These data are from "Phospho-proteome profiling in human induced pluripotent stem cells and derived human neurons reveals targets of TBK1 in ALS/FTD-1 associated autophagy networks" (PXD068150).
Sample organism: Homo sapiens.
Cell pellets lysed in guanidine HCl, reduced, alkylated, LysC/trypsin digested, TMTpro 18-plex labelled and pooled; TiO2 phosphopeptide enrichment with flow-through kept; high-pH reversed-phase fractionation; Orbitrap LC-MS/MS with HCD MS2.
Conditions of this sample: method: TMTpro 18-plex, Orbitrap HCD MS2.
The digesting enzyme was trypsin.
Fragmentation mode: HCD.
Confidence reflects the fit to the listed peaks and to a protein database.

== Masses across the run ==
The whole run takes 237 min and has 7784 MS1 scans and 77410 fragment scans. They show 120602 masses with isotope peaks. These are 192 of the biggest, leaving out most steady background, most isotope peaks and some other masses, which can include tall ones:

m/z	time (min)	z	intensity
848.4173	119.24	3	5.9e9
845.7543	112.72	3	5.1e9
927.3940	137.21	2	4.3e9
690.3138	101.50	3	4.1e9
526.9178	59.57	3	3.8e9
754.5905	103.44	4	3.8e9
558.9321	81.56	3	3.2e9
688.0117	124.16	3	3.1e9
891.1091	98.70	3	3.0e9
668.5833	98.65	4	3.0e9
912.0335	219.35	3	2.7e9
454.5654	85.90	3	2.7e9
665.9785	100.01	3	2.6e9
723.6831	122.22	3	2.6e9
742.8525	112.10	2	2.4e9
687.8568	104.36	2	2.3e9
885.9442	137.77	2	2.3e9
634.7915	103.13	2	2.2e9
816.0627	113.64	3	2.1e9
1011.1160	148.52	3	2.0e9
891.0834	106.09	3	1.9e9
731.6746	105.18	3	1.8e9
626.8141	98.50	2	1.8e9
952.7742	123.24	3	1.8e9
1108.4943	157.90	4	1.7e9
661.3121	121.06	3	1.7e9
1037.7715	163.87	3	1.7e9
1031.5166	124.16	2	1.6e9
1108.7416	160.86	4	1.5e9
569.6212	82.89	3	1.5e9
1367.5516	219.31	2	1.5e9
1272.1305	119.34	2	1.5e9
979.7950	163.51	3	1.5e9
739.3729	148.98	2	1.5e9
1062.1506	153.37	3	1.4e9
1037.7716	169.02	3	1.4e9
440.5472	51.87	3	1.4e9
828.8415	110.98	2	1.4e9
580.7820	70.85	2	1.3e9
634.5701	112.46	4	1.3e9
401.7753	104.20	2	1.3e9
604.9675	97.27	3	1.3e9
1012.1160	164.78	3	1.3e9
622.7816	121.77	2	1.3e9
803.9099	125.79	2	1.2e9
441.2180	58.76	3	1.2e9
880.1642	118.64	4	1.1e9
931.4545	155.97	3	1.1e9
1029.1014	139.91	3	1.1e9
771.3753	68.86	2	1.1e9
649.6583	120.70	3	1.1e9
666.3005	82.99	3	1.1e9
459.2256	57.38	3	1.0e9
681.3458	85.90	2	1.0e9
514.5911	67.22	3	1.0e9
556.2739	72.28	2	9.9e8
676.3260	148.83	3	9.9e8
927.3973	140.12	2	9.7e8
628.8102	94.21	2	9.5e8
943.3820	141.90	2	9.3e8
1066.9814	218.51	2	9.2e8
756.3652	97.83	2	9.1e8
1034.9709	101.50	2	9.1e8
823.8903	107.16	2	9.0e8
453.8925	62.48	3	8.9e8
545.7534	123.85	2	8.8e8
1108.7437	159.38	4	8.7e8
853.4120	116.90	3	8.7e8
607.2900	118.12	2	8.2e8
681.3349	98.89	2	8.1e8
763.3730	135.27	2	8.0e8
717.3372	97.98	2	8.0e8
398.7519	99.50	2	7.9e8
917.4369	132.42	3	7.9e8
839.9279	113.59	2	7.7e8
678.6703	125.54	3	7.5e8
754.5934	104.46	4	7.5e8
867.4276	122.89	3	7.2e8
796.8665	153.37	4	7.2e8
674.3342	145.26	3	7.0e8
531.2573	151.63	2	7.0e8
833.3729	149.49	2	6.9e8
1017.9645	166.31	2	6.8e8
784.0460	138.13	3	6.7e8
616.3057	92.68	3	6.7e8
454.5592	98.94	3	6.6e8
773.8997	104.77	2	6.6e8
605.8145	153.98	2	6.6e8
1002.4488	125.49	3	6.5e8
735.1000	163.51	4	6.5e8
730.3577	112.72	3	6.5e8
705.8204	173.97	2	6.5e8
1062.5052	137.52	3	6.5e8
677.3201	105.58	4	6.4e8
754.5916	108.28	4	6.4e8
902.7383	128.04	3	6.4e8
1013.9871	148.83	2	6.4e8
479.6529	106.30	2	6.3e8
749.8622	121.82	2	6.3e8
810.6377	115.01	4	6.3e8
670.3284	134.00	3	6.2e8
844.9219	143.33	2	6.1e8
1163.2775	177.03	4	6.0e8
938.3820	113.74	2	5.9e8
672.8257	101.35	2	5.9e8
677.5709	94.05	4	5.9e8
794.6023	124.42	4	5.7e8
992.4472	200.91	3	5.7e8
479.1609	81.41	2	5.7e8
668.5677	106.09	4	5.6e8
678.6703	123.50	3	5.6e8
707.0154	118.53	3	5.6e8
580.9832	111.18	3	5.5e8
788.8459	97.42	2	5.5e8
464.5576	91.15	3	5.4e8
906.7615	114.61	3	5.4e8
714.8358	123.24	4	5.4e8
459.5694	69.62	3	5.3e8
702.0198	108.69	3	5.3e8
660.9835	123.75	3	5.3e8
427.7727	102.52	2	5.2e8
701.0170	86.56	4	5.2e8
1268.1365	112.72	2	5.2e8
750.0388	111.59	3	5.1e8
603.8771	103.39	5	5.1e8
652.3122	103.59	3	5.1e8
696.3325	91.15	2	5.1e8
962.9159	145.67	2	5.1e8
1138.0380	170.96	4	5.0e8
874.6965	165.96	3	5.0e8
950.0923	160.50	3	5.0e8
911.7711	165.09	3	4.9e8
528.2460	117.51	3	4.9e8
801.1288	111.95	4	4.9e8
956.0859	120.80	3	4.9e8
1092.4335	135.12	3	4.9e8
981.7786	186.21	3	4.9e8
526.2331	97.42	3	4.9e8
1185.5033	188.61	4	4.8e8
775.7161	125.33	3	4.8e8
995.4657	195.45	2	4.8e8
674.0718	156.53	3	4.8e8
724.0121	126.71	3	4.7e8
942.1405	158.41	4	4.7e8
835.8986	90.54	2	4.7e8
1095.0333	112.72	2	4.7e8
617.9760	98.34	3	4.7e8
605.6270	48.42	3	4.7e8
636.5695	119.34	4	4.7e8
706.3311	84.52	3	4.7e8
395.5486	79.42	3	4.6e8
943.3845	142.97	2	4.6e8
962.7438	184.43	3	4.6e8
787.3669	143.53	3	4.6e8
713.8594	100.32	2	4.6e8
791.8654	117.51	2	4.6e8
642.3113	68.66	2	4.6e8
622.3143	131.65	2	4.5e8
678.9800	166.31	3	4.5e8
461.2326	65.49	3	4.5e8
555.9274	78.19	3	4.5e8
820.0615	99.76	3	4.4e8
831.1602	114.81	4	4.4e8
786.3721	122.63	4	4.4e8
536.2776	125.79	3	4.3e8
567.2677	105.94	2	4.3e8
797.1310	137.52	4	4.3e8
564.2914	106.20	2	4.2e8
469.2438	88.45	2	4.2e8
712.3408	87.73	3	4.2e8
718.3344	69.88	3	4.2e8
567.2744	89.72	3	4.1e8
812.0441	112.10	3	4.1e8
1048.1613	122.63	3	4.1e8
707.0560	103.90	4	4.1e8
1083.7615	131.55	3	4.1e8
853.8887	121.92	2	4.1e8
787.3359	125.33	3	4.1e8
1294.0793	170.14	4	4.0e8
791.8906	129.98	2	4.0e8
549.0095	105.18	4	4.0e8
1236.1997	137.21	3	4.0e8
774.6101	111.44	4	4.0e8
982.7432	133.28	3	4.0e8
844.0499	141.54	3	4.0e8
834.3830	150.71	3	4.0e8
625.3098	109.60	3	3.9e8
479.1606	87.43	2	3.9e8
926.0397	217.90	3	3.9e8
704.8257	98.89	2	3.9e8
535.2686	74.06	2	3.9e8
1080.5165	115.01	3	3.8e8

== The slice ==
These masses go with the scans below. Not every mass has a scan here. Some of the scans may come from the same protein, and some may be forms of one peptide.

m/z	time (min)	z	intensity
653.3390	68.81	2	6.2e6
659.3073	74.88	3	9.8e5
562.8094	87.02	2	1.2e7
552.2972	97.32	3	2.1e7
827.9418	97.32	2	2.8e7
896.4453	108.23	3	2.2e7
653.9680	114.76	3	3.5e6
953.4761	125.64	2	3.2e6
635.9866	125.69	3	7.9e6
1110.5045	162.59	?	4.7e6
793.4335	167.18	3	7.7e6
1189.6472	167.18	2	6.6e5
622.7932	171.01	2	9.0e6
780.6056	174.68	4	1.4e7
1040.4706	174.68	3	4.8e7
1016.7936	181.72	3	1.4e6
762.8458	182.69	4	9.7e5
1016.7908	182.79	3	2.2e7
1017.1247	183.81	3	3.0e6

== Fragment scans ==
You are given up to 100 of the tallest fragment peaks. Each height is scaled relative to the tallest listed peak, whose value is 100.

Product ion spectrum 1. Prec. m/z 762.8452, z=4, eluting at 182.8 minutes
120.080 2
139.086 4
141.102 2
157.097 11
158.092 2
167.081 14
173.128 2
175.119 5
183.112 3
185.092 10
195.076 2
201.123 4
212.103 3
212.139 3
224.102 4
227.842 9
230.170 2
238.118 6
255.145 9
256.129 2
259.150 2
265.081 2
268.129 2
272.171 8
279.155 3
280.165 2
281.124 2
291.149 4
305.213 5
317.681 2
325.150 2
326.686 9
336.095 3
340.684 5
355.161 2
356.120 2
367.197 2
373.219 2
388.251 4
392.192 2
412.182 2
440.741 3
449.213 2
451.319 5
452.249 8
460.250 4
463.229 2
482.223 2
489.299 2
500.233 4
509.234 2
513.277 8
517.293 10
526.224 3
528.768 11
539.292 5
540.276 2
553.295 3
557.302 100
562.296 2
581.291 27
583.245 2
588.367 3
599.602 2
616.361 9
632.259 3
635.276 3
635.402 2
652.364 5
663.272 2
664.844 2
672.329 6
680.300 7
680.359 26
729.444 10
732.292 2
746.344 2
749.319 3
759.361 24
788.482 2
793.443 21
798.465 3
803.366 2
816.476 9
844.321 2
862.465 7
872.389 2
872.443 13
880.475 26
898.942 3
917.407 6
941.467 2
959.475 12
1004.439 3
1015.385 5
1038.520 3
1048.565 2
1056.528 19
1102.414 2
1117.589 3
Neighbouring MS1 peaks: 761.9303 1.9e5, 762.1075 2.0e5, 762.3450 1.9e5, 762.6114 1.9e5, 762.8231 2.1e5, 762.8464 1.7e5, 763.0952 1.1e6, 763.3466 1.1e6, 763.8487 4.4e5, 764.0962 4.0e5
ID: [+304.2071]-M[+15.9949]EVLSPAS[+79.9663]PGGLS[+79.9663]DGNPSLSDPSTPR [confident]
Assignments: {"y5": 557.302, "b2": 581.291, "b5": 880.475, "b3": 680.359, "y7": 759.361, "b4": 793.443, "y10": 1056.528, "int SP-H2O": 167.081, "y8": 872.443, "y9": 959.475, "y10++": 528.768, "int SP-CO": 157.097, "int SP": 185.092, "b2-CH4SO": 517.293, "b4-CH4SO": 729.444, "b3-CH4SO": 616.361, "y2-NH3": 255.145, "b5-CH4SO": 816.476, "y2": 272.171, "b1": 452.249, "b5-H2O": 862.465, "int SPA-H2O": 238.118, "y6": 672.329, "y18++": 917.407, "y5-H2O": 539.292, "y1": 175.119, "a3": 652.364, "tag ion": 305.213, "int PSLSD": 500.233, "y4": 460.250, "int LS": 201.123, "b8-H3PO4": 1117.589, "a2": 553.295, "y5++": 279.155, "int NP": 212.103, "int LS-H2O": 183.112, "int PAS[+79.9663]": 336.095, "y10-H2O": 1038.520, "y5-NH3": 540.276, "int SPA": 256.129, "y1-NH3": 158.092, "y3": 373.219, "int LS-CO": 173.128, "b7": 1048.565, "y9-H2O": 941.467}

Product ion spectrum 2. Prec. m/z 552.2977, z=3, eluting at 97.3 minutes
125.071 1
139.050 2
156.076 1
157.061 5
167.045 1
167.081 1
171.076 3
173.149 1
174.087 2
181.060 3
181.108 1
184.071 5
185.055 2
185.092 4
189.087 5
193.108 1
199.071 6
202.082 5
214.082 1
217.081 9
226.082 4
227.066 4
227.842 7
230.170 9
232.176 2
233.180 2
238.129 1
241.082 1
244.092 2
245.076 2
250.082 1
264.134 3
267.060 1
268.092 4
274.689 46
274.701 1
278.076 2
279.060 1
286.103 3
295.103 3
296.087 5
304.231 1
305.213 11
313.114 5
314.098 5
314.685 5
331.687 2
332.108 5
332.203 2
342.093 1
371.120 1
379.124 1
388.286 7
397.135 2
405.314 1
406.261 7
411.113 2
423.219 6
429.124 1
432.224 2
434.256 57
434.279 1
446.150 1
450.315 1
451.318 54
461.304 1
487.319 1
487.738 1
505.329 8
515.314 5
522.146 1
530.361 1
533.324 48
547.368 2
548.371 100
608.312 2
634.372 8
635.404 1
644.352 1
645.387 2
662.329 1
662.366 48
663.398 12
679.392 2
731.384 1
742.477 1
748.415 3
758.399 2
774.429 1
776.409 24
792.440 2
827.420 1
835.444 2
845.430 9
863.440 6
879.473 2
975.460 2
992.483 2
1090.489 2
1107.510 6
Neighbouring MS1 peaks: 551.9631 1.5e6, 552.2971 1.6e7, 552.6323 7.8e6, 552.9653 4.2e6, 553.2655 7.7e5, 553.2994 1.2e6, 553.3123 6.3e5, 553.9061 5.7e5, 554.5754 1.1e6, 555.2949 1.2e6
ID: [+304.2071]-EVENSEDPK[+304.2071] [confident]
Assignments: {"y2": 548.371, "b1": 434.256, "y1": 451.318, "b3": 662.366, "b2": 533.324, "y2++": 274.689, "b4": 776.409, "y3": 663.398, "tag ion": 305.213, "b5-H2O": 845.430, "int SE": 217.081, "a3": 634.372, "a2": 505.329, "a1": 406.261, "b5": 863.440, "b7": 1107.510, "int SE-H2O": 199.071, "int SED-H2O": 314.098, "int NS-H2O": 184.071, "b2-H2O": 515.314, "int SED": 332.108, "int SE-CO": 189.087, "int NS": 202.082, "int EN-H2O": 226.082, "int ED-H2O": 227.066, "a4": 748.415, "a5": 835.444, "int ED": 245.076, "y3++": 332.203, "b6": 992.483, "int EN": 244.092, "int NS-CO": 174.087, "y4": 792.440, "b7-NH3": 1090.489, "b6-NH3": 975.460, "y3-H2O": 645.387, "b4-H2O": 758.399, "y5": 879.473, "int NSED": 446.150, "y4-H2O": 774.429, "y2-H2O": 530.361, "b3-H2O": 644.352}

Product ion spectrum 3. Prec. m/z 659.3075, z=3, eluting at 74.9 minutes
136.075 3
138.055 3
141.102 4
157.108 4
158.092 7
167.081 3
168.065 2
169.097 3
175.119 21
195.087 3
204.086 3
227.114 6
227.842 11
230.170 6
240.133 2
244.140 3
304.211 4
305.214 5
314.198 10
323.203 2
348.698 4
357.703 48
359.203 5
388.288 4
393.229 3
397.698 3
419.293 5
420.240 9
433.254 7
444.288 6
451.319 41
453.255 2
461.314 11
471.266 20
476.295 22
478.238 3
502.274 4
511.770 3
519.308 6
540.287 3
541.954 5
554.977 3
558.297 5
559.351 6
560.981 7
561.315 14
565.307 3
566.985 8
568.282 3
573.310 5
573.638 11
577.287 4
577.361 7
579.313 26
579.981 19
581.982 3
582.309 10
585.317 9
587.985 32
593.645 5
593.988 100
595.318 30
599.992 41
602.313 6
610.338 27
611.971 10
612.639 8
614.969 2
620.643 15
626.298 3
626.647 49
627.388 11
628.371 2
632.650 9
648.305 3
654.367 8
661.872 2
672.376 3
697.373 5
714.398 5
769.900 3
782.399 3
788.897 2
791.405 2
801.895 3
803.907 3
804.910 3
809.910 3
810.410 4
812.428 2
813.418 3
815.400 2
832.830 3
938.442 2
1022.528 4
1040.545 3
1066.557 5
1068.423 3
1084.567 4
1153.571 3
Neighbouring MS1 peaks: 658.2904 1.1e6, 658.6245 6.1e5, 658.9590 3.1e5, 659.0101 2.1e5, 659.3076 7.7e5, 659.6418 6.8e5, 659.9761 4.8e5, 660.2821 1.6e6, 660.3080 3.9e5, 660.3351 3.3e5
ID: [+304.2071]-RPS[+79.9663]PTS[+79.9663]GDSRPAAGR [fairly confident]; alternatively [+304.2071]-RPS[+79.9663]PT[+79.9663]SGDSRPAAGR [doubtful]
The fragments leave the site open.
Assignments, assuming the first: {"parent-H3PO4+++": 626.647, "y7++": 357.703, "y6-NH3": 610.338, "y1": 175.119, "y5": 471.266, "b1": 461.314, "b3-H3PO4": 627.388, "b3-H3PO4++": 314.198, "y1-NH3": 158.092, "tag ion": 305.214, "y7": 714.398, "a3": 697.373, "y1-H2O": 157.108, "y7-H2O++": 348.698, "y12-H3PO4++": 577.287, "y10-H3PO4++": 478.238, "y12-H3PO4": 1153.571, "int PAA": 240.133}

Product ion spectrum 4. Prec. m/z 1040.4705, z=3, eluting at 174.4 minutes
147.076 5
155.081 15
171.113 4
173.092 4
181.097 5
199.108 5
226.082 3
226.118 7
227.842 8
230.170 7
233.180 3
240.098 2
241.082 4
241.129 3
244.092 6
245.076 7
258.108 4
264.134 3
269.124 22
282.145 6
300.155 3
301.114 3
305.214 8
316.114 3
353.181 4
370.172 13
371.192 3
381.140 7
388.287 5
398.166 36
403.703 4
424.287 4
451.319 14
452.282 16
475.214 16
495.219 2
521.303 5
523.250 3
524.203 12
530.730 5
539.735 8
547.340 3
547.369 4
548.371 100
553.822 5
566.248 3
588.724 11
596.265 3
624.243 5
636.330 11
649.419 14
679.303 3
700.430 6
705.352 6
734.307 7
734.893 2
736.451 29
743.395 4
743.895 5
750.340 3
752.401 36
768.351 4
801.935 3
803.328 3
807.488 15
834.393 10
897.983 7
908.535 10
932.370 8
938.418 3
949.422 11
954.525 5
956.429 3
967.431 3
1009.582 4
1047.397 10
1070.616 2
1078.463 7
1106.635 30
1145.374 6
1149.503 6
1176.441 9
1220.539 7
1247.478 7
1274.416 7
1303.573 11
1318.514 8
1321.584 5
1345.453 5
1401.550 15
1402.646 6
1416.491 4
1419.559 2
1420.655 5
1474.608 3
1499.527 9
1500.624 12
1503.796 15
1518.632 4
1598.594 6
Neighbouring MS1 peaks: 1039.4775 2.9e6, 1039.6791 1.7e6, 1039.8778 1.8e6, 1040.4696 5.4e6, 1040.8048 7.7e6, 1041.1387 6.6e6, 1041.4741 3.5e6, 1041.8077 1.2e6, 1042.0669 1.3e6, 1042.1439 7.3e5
ID: [+304.2071]-FS[+79.9663]DS[+79.9663]EDEAATVPGNEPTTASTPK[+304.2071] [confident]
Assignments: {"y2": 548.371, "y12++": 752.401, "int PGNE": 398.166, "y8": 1106.635, "y4": 736.451, "int PGN": 269.124, "b1": 452.282, "y5": 807.488, "y12": 1503.796, "int PG": 155.081, "y3": 649.419, "y1": 451.319, "b3-H3PO4": 636.330, "b6-H3PO4": 1047.397, "y6": 908.535, "b7-H3PO4": 1176.441, "b10-H2O": 1499.527, "b5-H3PO4": 932.370, "tag ion": 305.214, "b9-H3PO4": 1318.514, "b3": 734.307, "int ED": 245.076, "b8-H3PO4": 1247.478, "b7": 1274.416, "int PTT-H2O": 282.145, "b11-H2O": 1598.594, "b6": 1145.374, "int NE": 244.092, "b2-H3PO4": 521.303, "int PT": 199.108, "y8++": 553.822, "b8": 1345.453, "int PT-H2O": 181.097, "y12-NH3++": 743.895, "b9": 1416.491, "int AT": 173.092, "y12-H2O++": 743.395, "a1": 424.287, "y7": 1009.582, "b11-H3PO4": 1518.632, "int PT-CO": 171.113, "int NE-H2O": 226.082, "b4-H3PO4": 803.328, "int DEA": 316.114, "int GNE": 301.114, "int PGNEPT": 596.265, "int PTTA": 371.192, "y13++": 801.935, "int PTT": 300.155, "int PGNEP": 495.219, "b10-H3PO4": 1419.559}

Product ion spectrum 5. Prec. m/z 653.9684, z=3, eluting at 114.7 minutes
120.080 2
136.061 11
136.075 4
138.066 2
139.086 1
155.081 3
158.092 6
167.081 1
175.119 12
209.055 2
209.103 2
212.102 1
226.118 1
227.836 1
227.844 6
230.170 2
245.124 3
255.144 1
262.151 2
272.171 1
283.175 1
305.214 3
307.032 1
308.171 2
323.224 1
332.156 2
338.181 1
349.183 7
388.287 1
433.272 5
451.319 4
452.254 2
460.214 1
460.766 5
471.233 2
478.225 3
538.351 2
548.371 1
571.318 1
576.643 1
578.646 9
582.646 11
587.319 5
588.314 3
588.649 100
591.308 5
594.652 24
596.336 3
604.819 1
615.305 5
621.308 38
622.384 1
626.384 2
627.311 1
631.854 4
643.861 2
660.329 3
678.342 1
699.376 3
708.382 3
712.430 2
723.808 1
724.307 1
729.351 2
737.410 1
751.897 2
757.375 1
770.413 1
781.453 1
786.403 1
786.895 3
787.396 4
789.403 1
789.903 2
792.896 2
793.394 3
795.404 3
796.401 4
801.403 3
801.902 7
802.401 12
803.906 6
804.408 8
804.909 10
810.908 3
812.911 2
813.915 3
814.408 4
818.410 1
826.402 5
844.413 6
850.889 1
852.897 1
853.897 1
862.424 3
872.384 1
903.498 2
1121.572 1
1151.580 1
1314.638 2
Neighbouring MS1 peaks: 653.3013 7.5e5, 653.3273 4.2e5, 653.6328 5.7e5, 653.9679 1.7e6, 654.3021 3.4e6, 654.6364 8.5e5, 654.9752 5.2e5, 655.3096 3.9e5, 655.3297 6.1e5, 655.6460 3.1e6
ID: [+304.2071]-QYVS[+79.9663]RPS[+79.9663]SLESSR [leaning]; alternatively [+304.2071]-QYVS[+79.9663]RPSS[+79.9663]LESSR [doubtful]
The fragments leave the site open.
Assignments, assuming the first: {"parent-H3PO4+++": 621.308, "y1": 175.119, "y3": 349.183, "y8-H3PO4": 844.413, "y1-NH3": 158.092, "b5-H3PO4++": 460.766, "b1": 433.272, "y5": 591.308, "Imm-Y": 136.075, "tag ion": 305.214, "b2": 596.336, "y2-NH3": 245.124, "y4": 478.225, "y6-H2O": 660.329, "y2": 262.151, "y3-NH3": 332.156, "b10-H3PO4++": 757.375, "y6": 678.342, "y4-H2O": 460.214}

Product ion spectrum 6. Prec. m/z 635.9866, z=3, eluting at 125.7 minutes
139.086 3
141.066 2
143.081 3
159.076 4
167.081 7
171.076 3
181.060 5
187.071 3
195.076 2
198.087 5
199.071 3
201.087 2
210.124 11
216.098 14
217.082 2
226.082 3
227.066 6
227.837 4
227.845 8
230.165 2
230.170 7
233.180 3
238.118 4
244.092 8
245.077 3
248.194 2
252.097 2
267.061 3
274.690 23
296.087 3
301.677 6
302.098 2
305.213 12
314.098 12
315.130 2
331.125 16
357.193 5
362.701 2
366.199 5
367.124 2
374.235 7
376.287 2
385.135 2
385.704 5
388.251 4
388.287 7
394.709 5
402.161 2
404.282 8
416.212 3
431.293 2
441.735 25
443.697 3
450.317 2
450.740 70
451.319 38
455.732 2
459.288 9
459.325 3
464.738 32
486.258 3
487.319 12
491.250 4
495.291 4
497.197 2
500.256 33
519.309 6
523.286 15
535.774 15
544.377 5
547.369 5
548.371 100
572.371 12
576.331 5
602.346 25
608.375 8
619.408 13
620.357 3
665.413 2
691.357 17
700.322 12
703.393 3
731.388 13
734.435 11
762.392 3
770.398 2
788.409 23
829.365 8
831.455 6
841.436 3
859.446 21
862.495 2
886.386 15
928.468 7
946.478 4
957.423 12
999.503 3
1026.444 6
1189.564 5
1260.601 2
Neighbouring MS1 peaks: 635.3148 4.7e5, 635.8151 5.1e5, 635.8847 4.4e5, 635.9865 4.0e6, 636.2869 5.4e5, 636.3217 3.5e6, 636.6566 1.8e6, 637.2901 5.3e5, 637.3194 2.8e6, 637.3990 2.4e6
ID: [+304.2071]-S[+79.9663]LDEGASQDAPK[+304.2071] [confident]
Assignments: {"y2": 548.371, "y1": 451.319, "b3-H3PO4": 602.346, "y2++": 274.690, "b5-H3PO4": 788.409, "b6-H3PO4": 859.446, "int SQD": 331.125, "b5": 886.386, "int GAS": 216.098, "y3": 619.408, "b4-H3PO4": 731.388, "b6": 957.423, "b3": 700.322, "b2-H3PO4": 487.319, "tag ion": 305.213, "y4": 734.435, "b4": 829.365, "b7-H2O": 1026.444, "b9-H3PO4": 1189.564, "int GAS-H2O": 198.087, "b7-H3PO4": 946.478, "b10-H3PO4": 1260.601, "int ASQD": 402.161, "int DEG": 302.098, "int QDA": 315.130, "y5": 862.495}

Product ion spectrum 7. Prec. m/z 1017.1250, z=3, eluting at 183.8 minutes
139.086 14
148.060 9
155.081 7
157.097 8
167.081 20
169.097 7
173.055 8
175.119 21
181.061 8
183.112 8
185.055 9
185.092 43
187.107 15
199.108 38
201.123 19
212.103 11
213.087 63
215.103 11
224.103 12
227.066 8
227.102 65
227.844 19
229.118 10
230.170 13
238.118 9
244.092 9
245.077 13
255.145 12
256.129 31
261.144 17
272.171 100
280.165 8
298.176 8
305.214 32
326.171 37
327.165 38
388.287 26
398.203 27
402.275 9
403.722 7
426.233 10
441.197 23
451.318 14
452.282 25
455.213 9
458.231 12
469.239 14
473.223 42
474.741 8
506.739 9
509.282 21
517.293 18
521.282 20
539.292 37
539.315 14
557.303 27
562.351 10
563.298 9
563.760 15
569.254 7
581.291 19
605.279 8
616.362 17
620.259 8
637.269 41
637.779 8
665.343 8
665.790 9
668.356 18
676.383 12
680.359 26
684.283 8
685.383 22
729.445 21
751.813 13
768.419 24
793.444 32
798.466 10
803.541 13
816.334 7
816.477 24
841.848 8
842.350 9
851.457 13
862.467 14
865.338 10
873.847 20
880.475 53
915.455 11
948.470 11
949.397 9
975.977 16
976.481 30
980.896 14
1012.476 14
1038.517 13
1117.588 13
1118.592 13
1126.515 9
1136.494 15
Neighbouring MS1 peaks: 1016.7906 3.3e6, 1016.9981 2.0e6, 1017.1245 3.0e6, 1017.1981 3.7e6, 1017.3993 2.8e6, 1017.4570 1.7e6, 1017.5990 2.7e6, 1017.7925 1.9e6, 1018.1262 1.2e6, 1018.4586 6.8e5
ID: [+304.2071]-M[+15.9949]EVLSPAS[+79.9663]PGGLSDGNPSLSDPST[+79.9663]PR at M+1 [leaning]; alternatively [+304.2071]-M[+15.9949]EVLSPAS[+79.9663]PGGLSDGNPSLSDPS[+79.9663]TPR at M+1 [doubtful]
The fragments leave the site open.
Assignments, assuming the first: {"y2": 272.171, "b5": 880.475, "y5": 637.269, "y5-H3PO4": 539.292, "b4": 793.444, "tag ion": 305.214, "int SPA": 256.129, "b3": 680.359, "b5-CH4SO": 816.477, "b4-CH4SO": 729.445, "y1": 175.119, "b2": 581.291, "b2-CH4SO": 517.293, "b3-CH4SO": 616.362, "y10": 1136.494, "b5-H2O": 862.467, "y10-H3PO4": 1038.517, "b8-H3PO4 M+1": 1118.592, "b8-H3PO4": 1117.588, "y2-NH3": 255.145, "int PGG": 212.103, "int SPA-H2O": 238.118, "int LSP": 298.176, "int LSP-H2O": 280.165}

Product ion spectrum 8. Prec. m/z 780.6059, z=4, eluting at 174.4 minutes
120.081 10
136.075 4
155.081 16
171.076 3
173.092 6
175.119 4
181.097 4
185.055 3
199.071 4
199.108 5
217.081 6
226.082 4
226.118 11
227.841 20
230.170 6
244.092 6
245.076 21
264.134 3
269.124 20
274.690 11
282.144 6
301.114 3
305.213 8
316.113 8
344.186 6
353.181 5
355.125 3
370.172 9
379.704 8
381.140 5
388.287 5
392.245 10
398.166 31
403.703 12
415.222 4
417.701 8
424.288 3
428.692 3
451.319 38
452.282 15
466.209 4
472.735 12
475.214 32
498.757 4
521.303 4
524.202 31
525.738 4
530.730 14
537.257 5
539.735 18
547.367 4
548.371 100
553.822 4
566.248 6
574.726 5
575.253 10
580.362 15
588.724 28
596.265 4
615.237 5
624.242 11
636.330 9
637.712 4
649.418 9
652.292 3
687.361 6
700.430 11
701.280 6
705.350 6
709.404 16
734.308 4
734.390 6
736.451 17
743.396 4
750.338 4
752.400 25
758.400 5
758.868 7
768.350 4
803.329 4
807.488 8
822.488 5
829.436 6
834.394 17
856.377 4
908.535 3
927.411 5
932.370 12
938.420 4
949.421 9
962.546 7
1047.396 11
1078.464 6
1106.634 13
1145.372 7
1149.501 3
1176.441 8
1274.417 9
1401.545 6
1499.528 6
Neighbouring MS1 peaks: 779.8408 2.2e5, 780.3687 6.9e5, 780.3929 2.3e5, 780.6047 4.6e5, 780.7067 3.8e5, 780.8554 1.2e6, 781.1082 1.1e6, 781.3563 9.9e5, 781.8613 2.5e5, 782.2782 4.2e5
The same neutral mass as scan 4, in a different charge state and at about the same time. Recurring here: scan 4's y2, y3, y4, y5, y6, y8, y8++ and y12++.
ID: [+304.2071]-FS[+79.9663]DS[+79.9663]EDEAATVPGNEPTTASTPK[+304.2071] [confident]
Assignments: {"y2": 548.371, "y1": 451.319, "int PGNE": 398.166, "y12++": 752.400, "int PGN": 269.124, "y4": 736.451, "b1": 452.282, "y8": 1106.634, "b5-H3PO4": 932.370, "y2++": 274.690, "b6-H3PO4": 1047.396, "Imm-F": 120.081, "b7": 1274.417, "b3-H3PO4": 636.330, "y3": 649.418, "tag ion": 305.213, "b7-H3PO4": 1176.441, "int DEA": 316.113, "y5": 807.488, "b6": 1145.372, "b10-H2O": 1499.528, "int PGNEPT": 596.265, "b3": 734.308, "b4-H3PO4": 803.329, "y8++": 553.822, "y12-H2O++": 743.396, "b2-H3PO4": 521.303, "a1": 424.288, "int GNE": 301.114, "y6": 908.535}

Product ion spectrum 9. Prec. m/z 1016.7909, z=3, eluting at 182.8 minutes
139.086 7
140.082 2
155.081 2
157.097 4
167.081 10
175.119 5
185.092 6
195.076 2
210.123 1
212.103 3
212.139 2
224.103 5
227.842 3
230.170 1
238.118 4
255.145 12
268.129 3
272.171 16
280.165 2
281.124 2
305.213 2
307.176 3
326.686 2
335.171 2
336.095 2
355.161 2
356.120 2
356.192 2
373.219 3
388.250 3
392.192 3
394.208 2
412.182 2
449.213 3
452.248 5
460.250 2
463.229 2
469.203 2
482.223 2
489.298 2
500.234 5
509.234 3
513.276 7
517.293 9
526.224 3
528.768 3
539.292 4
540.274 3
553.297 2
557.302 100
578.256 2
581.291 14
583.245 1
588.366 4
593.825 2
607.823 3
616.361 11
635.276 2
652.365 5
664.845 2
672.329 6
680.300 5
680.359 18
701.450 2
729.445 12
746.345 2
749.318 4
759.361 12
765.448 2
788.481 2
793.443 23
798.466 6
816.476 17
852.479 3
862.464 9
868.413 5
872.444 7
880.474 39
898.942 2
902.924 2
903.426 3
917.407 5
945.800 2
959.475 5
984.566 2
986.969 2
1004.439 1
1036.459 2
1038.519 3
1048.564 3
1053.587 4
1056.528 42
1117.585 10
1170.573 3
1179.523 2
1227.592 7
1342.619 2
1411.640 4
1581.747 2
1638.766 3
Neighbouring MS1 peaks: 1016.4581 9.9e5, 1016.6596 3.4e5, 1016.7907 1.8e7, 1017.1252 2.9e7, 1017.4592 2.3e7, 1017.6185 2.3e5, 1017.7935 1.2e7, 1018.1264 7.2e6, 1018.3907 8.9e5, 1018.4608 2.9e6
The same neutral mass as scan 1, in a different charge state and at about the same time. Shared peaks include scan 1's y5, y6, y7, y8, y9, y10, y10++ and y18++.
ID: [+304.2071]-M[+15.9949]EVLSPAS[+79.9663]PGGLS[+79.9663]DGNPSLSDPSTPR [confident]
Assignments: {"y5": 557.302, "y10": 1056.528, "b5": 880.474, "b4": 793.443, "b3": 680.359, "b5-CH4SO": 816.476, "y2": 272.171, "b2": 581.291, "b4-CH4SO": 729.445, "y7": 759.361, "y2-NH3": 255.145, "b3-CH4SO": 616.361, "b8-H3PO4": 1117.585, "int SP-H2O": 167.081, "b2-CH4SO": 517.293, "b5-H2O": 862.464, "y12": 1227.592, "y8": 872.444, "y6": 672.329, "int SP": 185.092, "y9": 959.475, "int PSLSD": 500.234, "a3": 652.365, "y1": 175.119, "y18++": 917.407, "b1": 452.248, "y18-H3PO4++": 868.413, "y5-H2O": 539.292, "int SP-CO": 157.097, "y14-H3PO4": 1411.640, "b7": 1048.564, "y3": 373.219, "y10-H2O": 1038.519, "int NP": 212.103, "y17-H3PO4": 1638.766, "y11": 1170.573, "y10++": 528.768, "a5": 852.479, "y5-NH3": 540.274, "y16-H3PO4": 1581.747, "a4": 765.448, "y13": 1342.619, "a2": 553.297, "tag ion": 305.213, "b7-CH4SO": 984.566, "y3-NH3": 356.192, "int PAS[+79.9663]": 336.095, "int PG": 155.081, "y4": 460.250}

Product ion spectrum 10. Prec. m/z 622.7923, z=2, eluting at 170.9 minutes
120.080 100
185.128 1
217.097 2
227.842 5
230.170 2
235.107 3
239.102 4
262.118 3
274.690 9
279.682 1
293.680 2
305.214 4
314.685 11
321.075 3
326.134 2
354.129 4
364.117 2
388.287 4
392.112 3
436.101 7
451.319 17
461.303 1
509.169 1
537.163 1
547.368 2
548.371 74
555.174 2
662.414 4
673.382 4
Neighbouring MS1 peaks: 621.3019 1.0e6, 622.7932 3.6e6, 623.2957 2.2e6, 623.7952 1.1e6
ID: none found

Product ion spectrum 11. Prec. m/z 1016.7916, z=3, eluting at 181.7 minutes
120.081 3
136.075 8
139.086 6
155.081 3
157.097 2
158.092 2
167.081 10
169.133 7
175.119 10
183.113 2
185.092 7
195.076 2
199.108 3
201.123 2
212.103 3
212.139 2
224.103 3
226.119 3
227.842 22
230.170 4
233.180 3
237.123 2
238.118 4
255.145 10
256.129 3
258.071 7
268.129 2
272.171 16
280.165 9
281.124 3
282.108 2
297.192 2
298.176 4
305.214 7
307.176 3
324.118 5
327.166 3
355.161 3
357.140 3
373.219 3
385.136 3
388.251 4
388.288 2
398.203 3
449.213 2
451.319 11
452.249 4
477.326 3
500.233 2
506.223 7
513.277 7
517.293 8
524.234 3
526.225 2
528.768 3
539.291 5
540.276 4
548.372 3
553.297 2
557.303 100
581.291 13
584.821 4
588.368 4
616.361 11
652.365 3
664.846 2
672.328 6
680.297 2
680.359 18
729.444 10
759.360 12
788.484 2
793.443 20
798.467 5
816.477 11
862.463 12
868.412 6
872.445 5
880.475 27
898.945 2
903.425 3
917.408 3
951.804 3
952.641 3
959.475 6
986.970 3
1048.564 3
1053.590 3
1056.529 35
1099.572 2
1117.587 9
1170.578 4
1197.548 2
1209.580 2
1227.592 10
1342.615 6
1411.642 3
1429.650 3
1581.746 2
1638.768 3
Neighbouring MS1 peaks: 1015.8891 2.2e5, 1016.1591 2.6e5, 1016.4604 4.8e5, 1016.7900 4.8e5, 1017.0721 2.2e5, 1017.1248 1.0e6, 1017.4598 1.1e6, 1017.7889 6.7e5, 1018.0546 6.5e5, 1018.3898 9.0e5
The same neutral mass as scan 1, at another charge. The peaks in common include scan 1's y5, y6, y7, y8, y9, y10, y10++ and y18++.
ID: [+304.2071]-M[+15.9949]EVLSPAS[+79.9663]PGGLS[+79.9663]DGNPSLSDPSTPR [confident]
Assignments: {"y5": 557.303, "y10": 1056.529, "b5": 880.475, "b4": 793.443, "b3": 680.359, "y2": 272.171, "b2": 581.291, "b5-H2O": 862.463, "y7": 759.360, "b5-CH4SO": 816.477, "b3-CH4SO": 616.361, "y12": 1227.592, "int SP-H2O": 167.081, "y2-NH3": 255.145, "b4-CH4SO": 729.444, "y1": 175.119, "b8-H3PO4": 1117.587, "int LSP-H2O": 280.165, "b2-CH4SO": 517.293, "int SP": 185.092, "tag ion": 305.214, "y13": 1342.615, "y6": 672.328, "y18-H3PO4++": 868.412, "y9": 959.475, "y8": 872.445, "y5-H2O": 539.291, "int SPA-H2O": 238.118, "b1": 452.249, "y5-NH3": 540.276, "y11": 1170.578, "int LSP": 298.176, "int PG": 155.081, "a3": 652.365, "b7": 1048.564, "int NP": 212.103, "y17-H3PO4": 1638.768, "y14-H3PO4": 1411.642, "y18++": 917.408, "y10++": 528.768, "y3": 373.219, "int TP": 199.108, "int SPA": 256.129, "int SP-CO": 157.097, "int LS-H2O": 183.113, "int PSLSD": 500.233, "int LS": 201.123, "y16-H3PO4": 1581.746, "y1-NH3": 158.092, "a2": 553.297, "b8-H2O": 1197.548, "y12-H2O": 1209.580}

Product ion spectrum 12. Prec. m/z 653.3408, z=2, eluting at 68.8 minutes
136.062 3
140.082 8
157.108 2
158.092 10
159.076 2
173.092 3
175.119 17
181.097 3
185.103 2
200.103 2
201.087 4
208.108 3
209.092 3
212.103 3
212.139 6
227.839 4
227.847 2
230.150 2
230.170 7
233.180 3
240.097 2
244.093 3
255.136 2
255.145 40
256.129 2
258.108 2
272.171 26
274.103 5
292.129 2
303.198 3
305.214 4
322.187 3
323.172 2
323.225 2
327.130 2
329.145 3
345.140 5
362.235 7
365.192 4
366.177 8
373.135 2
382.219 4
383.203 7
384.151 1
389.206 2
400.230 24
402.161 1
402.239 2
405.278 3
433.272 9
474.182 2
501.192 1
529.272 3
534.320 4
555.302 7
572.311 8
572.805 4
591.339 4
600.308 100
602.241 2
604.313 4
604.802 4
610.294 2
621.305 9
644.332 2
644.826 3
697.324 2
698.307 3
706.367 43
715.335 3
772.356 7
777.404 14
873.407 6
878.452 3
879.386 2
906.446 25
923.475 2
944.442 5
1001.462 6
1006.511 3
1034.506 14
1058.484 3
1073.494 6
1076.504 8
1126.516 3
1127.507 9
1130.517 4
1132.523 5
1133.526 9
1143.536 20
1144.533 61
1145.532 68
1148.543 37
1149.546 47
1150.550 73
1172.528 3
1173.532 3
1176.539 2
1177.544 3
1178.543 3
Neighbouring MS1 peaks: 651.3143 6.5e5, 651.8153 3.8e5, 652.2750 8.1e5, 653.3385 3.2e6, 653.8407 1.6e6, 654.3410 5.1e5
ID: [+304.2071]-GATGDAEQPR [confident]
Assignments: {"y5": 600.308, "b5": 706.367, "y2-NH3": 255.145, "y2": 272.171, "b7": 906.446, "y3": 400.230, "y1": 175.119, "b6": 777.404, "b8": 1034.506, "y1-NH3": 158.092, "b2": 433.272, "y3-NH3": 383.203, "y7": 772.356, "b1": 362.235, "y8": 873.407, "int ATGD": 345.140, "y9": 944.442, "int TGD": 274.103, "b3": 534.320, "int AE": 201.087, "tag ion": 305.214, "b4": 591.339, "y3-H2O": 382.219, "y4": 529.272, "int AEQ": 329.145, "a8": 1006.511, "a7": 878.452, "y6": 715.335, "y6-NH3": 698.307, "parent-NH3++": 644.826, "a2": 405.278, "int AT": 173.092, "int GDA": 244.093, "y6-H2O": 697.324, "parent-H2O++": 644.332, "int TG": 159.076, "int EQ-H2O": 240.097, "y1-H2O": 157.108, "int GDAE": 373.135, "int EQ": 258.108}

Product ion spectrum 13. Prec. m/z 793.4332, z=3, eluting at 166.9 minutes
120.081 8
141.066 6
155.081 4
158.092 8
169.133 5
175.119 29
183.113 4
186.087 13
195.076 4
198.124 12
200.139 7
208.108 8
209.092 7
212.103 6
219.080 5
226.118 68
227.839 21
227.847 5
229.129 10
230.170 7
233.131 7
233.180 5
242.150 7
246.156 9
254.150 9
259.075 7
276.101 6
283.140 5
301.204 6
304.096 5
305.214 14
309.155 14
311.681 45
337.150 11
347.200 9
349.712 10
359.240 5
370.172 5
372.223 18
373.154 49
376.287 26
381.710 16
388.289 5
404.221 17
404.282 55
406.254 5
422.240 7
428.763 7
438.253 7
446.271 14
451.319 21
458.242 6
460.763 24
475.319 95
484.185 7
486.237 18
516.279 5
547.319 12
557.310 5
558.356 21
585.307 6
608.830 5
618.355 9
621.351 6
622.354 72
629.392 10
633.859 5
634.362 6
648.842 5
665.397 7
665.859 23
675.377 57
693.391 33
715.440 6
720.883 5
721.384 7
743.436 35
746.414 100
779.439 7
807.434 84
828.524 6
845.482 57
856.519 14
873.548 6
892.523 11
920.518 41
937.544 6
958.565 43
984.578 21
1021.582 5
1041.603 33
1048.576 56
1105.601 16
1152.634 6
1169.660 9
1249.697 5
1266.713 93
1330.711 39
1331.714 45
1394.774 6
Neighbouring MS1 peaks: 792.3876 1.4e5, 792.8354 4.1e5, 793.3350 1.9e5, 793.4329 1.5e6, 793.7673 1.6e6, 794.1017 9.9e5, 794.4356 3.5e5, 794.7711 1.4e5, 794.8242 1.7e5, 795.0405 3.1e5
ID: [+304.2071]-VAM[+15.9949]ANIQPQM[+15.9949]LVAGATSIAR [confident]
Assignments: {"y8": 746.414, "b2": 475.319, "y13-CH4SO": 1266.713, "b5": 807.434, "b3": 622.354, "int QP": 226.118, "y7": 675.377, "y9": 845.482, "b7": 1048.576, "b1": 404.282, "int PQM[+15.9949]": 373.154, "y13 M+1": 1331.714, "y10": 958.565, "b6": 920.518, "y13": 1330.711, "b5-CH4SO": 743.436, "y11-CH4SO": 1041.603, "b4": 693.391, "y1": 175.119, "a1": 376.287, "y13++": 665.859, "b7-CH4SO": 984.578, "b3-CH4SO": 558.356, "int PQM[+15.9949]L": 486.237, "y11": 1105.601, "b6-CH4SO": 856.519, "tag ion": 305.214, "y4": 446.271, "int AN": 186.087, "int QP-CO": 198.124, "y5": 547.319, "a6": 892.523, "b4-CH4SO": 629.392, "y2-NH3": 229.129, "y6": 618.355, "y12-CH4SO": 1169.660, "y2": 246.156, "y1-NH3": 158.092, "y14-H2O++ M+1": 721.384, "a4": 665.397, "int IQ": 242.150, "a5": 779.439, "int PQM[+15.9949]LV": 585.307, "y13-CH4SO++ M+1": 634.362, "y14-CH4SO": 1394.774, "int QM[+15.9949]": 276.101, "y3": 359.240, "int AM[+15.9949]": 219.080, "y13-CH4SO++": 633.859, "y14-H2O++": 720.883}

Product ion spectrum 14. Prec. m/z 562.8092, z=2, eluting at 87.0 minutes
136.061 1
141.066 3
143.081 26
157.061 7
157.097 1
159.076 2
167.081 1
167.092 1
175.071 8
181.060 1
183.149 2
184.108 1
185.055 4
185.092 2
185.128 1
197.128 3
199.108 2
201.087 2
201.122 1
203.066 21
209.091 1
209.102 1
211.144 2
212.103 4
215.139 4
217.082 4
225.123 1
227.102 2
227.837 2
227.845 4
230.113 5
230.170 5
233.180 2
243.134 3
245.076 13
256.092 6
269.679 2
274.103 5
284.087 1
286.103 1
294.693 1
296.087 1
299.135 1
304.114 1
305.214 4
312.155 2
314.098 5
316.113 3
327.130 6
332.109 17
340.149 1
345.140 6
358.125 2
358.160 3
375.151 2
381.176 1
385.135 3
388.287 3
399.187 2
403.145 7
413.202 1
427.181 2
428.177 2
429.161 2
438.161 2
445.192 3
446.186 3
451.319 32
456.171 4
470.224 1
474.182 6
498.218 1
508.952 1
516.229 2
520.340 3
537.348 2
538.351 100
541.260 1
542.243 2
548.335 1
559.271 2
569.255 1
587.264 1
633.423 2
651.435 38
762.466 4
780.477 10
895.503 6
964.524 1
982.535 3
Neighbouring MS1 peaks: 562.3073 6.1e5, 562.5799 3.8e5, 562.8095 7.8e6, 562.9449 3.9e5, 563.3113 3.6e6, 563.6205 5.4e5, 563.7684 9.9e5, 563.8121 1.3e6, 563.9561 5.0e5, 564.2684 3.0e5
ID: AASDELSK[+304.2071] [confident]
Assignments: {"y2": 538.351, "y3": 651.435, "y1": 451.319, "b2": 143.081, "int SD": 203.066, "int SDE": 332.109, "int DE": 245.076, "y4": 780.477, "int SD-CO": 175.071, "int ASDE": 403.145, "y5": 895.503, "b4": 345.140, "int ASD-H2O": 256.092, "b5": 474.182, "b4-H2O": 327.130, "int SDE-H2O": 314.098, "b3": 230.113, "int ASD": 274.103, "b5-H2O": 456.171, "int DE-CO": 217.082, "y4-H2O": 762.466, "tag ion": 305.214, "int SD-H2O": 185.055, "b3-H2O": 212.103, "int EL-CO": 215.139, "int EL": 243.134, "int DEL": 358.160, "y6": 982.535, "int AS-H2O": 141.066, "int SDEL": 445.192, "a5": 446.186, "y2-H2O": 520.340, "int AS": 159.076, "y3-H2O": 633.423, "a6": 559.271, "y6-H2O": 964.524, "int LS": 201.122, "b6": 587.264, "int EL-H2O": 225.123, "b6-H2O": 569.255, "int DEL-H2O": 340.149}

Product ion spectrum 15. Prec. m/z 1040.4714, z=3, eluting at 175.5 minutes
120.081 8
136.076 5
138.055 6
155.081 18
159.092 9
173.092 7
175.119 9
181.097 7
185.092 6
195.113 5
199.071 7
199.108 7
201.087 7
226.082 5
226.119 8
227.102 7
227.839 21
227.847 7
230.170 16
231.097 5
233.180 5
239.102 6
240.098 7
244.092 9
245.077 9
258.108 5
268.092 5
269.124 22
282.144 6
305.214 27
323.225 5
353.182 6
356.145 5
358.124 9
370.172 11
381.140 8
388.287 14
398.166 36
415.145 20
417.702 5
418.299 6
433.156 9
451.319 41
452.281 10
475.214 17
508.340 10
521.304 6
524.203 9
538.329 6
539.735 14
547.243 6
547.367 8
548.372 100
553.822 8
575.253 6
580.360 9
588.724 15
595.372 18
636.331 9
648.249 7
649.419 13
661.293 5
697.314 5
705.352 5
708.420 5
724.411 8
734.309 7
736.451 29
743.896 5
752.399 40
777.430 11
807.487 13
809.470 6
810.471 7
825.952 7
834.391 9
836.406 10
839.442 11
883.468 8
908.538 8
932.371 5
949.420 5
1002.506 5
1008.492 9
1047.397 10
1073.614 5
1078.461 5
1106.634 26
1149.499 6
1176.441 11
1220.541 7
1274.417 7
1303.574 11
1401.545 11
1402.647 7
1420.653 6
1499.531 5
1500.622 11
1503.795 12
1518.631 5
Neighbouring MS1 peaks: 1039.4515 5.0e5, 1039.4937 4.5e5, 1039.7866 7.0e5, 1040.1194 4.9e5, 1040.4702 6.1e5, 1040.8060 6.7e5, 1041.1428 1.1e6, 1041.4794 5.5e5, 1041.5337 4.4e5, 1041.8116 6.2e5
The same neutral mass as scan 8, in a different charge state. Shared peaks include scan 8's y2, y3, y4, y5, y6, y8, y8++ and y12++.
ID: [+304.2071]-FS[+79.9663]DS[+79.9663]EDEAATVPGNEPTTASTPK[+304.2071] [confident]
Assignments: {"y2": 548.372, "y1": 451.319, "y12++": 752.399, "int PGNE": 398.166, "y4": 736.451, "tag ion": 305.214, "y8": 1106.634, "int PGN": 269.124, "y5": 807.487, "y3": 649.419, "y12": 1503.795, "b7-H3PO4": 1176.441, "b1": 452.281, "b6-H3PO4": 1047.397, "b3-H3PO4": 636.331, "y8++": 553.822, "Imm-F": 120.081, "y6": 908.538, "b7": 1274.417, "b3": 734.309, "b2-H3PO4": 521.304, "b5-H3PO4": 932.371, "b11-H3PO4": 1518.631, "b10-H2O": 1499.531}

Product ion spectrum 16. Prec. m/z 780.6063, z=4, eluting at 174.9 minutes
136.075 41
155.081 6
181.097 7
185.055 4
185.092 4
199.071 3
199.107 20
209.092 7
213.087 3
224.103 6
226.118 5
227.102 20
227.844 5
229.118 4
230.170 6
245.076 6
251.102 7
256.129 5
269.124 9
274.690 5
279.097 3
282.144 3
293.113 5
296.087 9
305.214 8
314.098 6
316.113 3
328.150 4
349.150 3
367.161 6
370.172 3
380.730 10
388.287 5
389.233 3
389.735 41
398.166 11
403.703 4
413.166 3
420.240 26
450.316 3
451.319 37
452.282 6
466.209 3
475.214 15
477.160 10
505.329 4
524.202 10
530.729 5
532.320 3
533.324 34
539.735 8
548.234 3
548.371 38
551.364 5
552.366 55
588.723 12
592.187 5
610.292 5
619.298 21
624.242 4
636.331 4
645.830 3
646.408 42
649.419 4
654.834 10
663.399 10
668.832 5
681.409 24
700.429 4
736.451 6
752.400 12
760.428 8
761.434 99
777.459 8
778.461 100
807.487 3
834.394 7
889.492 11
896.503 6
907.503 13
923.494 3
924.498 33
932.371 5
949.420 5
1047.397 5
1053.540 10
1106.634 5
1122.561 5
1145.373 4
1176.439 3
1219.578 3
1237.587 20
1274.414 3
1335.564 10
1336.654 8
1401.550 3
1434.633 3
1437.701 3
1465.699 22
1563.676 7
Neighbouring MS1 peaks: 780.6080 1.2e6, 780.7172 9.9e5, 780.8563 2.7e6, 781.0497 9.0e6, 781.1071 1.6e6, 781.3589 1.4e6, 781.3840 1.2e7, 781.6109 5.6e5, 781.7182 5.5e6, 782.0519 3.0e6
Same precursor as scan 8. Recurring here: scan 8's y1, y2, y2++, y3, y4, y5, y8 and y12++.
ID: [+304.2071]-FS[+79.9663]DS[+79.9663]EDEAATVPGNEPTTASTPK[+304.2071] [fairly confident]
Assignments: {"y2": 548.371, "y1": 451.319, "y12++": 752.400, "tag ion": 305.214, "y4": 736.451, "b1": 452.282, "b5-H3PO4": 932.371, "b6-H3PO4": 1047.397, "y8": 1106.634, "y2++": 274.690, "b6": 1145.373, "y3": 649.419, "b3-H3PO4": 636.331, "b7": 1274.414, "b7-H3PO4": 1176.439, "y5": 807.487, "y16++": 923.494}

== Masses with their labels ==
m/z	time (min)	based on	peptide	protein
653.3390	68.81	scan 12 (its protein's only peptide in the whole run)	[+304.2071]-GATGDAEQPR	DNTTIP1 (rests on one peptide)
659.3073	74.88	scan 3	[+304.2071]-RPS[+79.9663]PTS[+79.9663]GDSRPAAGR (site uncertain)	REXO1
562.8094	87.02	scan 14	AASDELSK[+304.2071]	VCL
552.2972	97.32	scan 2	[+304.2071]-EVENSEDPK[+304.2071]	VCL
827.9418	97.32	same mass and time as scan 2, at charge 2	[+304.2071]-EVENSEDPK[+304.2071]	VCL
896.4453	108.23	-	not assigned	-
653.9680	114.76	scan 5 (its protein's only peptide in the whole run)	[+304.2071]-QYVS[+79.9663]RPS[+79.9663]SLESSR (site uncertain)	CCDC88C (rests on one peptide)
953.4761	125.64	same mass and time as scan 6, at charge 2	[+304.2071]-S[+79.9663]LDEGASQDAPK[+304.2071]	REXO1
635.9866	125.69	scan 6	[+304.2071]-S[+79.9663]LDEGASQDAPK[+304.2071]	REXO1
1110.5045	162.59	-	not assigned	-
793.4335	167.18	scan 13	[+304.2071]-VAM[+15.9949]ANIQPQM[+15.9949]LVAGATSIAR	VCL
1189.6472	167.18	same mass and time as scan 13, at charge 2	[+304.2071]-VAM[+15.9949]ANIQPQM[+15.9949]LVAGATSIAR	VCL
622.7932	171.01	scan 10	not assigned	-
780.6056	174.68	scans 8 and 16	[+304.2071]-FS[+79.9663]DS[+79.9663]EDEAATVPGNEPTTASTPK[+304.2071]	REXO1
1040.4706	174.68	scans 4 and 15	[+304.2071]-FS[+79.9663]DS[+79.9663]EDEAATVPGNEPTTASTPK[+304.2071]	REXO1
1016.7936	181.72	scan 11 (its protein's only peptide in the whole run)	[+304.2071]-M[+15.9949]EVLSPAS[+79.9663]PGGLS[+79.9663]DGNPSLSDPSTPR	MSANTD2 (rests on one peptide)
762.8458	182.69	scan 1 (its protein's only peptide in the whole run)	[+304.2071]-M[+15.9949]EVLSPAS[+79.9663]PGGLS[+79.9663]DGNPSLSDPSTPR	MSANTD2 (rests on one peptide)
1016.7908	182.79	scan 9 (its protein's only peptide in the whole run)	[+304.2071]-M[+15.9949]EVLSPAS[+79.9663]PGGLS[+79.9663]DGNPSLSDPSTPR	MSANTD2 (rests on one peptide)
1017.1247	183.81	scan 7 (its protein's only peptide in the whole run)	[+304.2071]-M[+15.9949]EVLSPAS[+79.9663]PGGLSDGNPSLSDPST[+79.9663]PR at M+1 (uncertain)	MSANTD2, if the peptide is right (rests on one peptide)

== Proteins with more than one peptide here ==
- Scans 2, 13 and 14: 3 peptides of Vinculin (VCL, P18206). These scans cover residues 739-758, 770-778 and 785-792 of its 1134 residues.
- Scans 3, 4, 6, 8, 15 and 16: 3 peptides of RNA exonuclease 1 homolog (REXO1, Q8N1G1). These scans cover residues 286-308, 457-471 and 499-510 of its 1221 residues.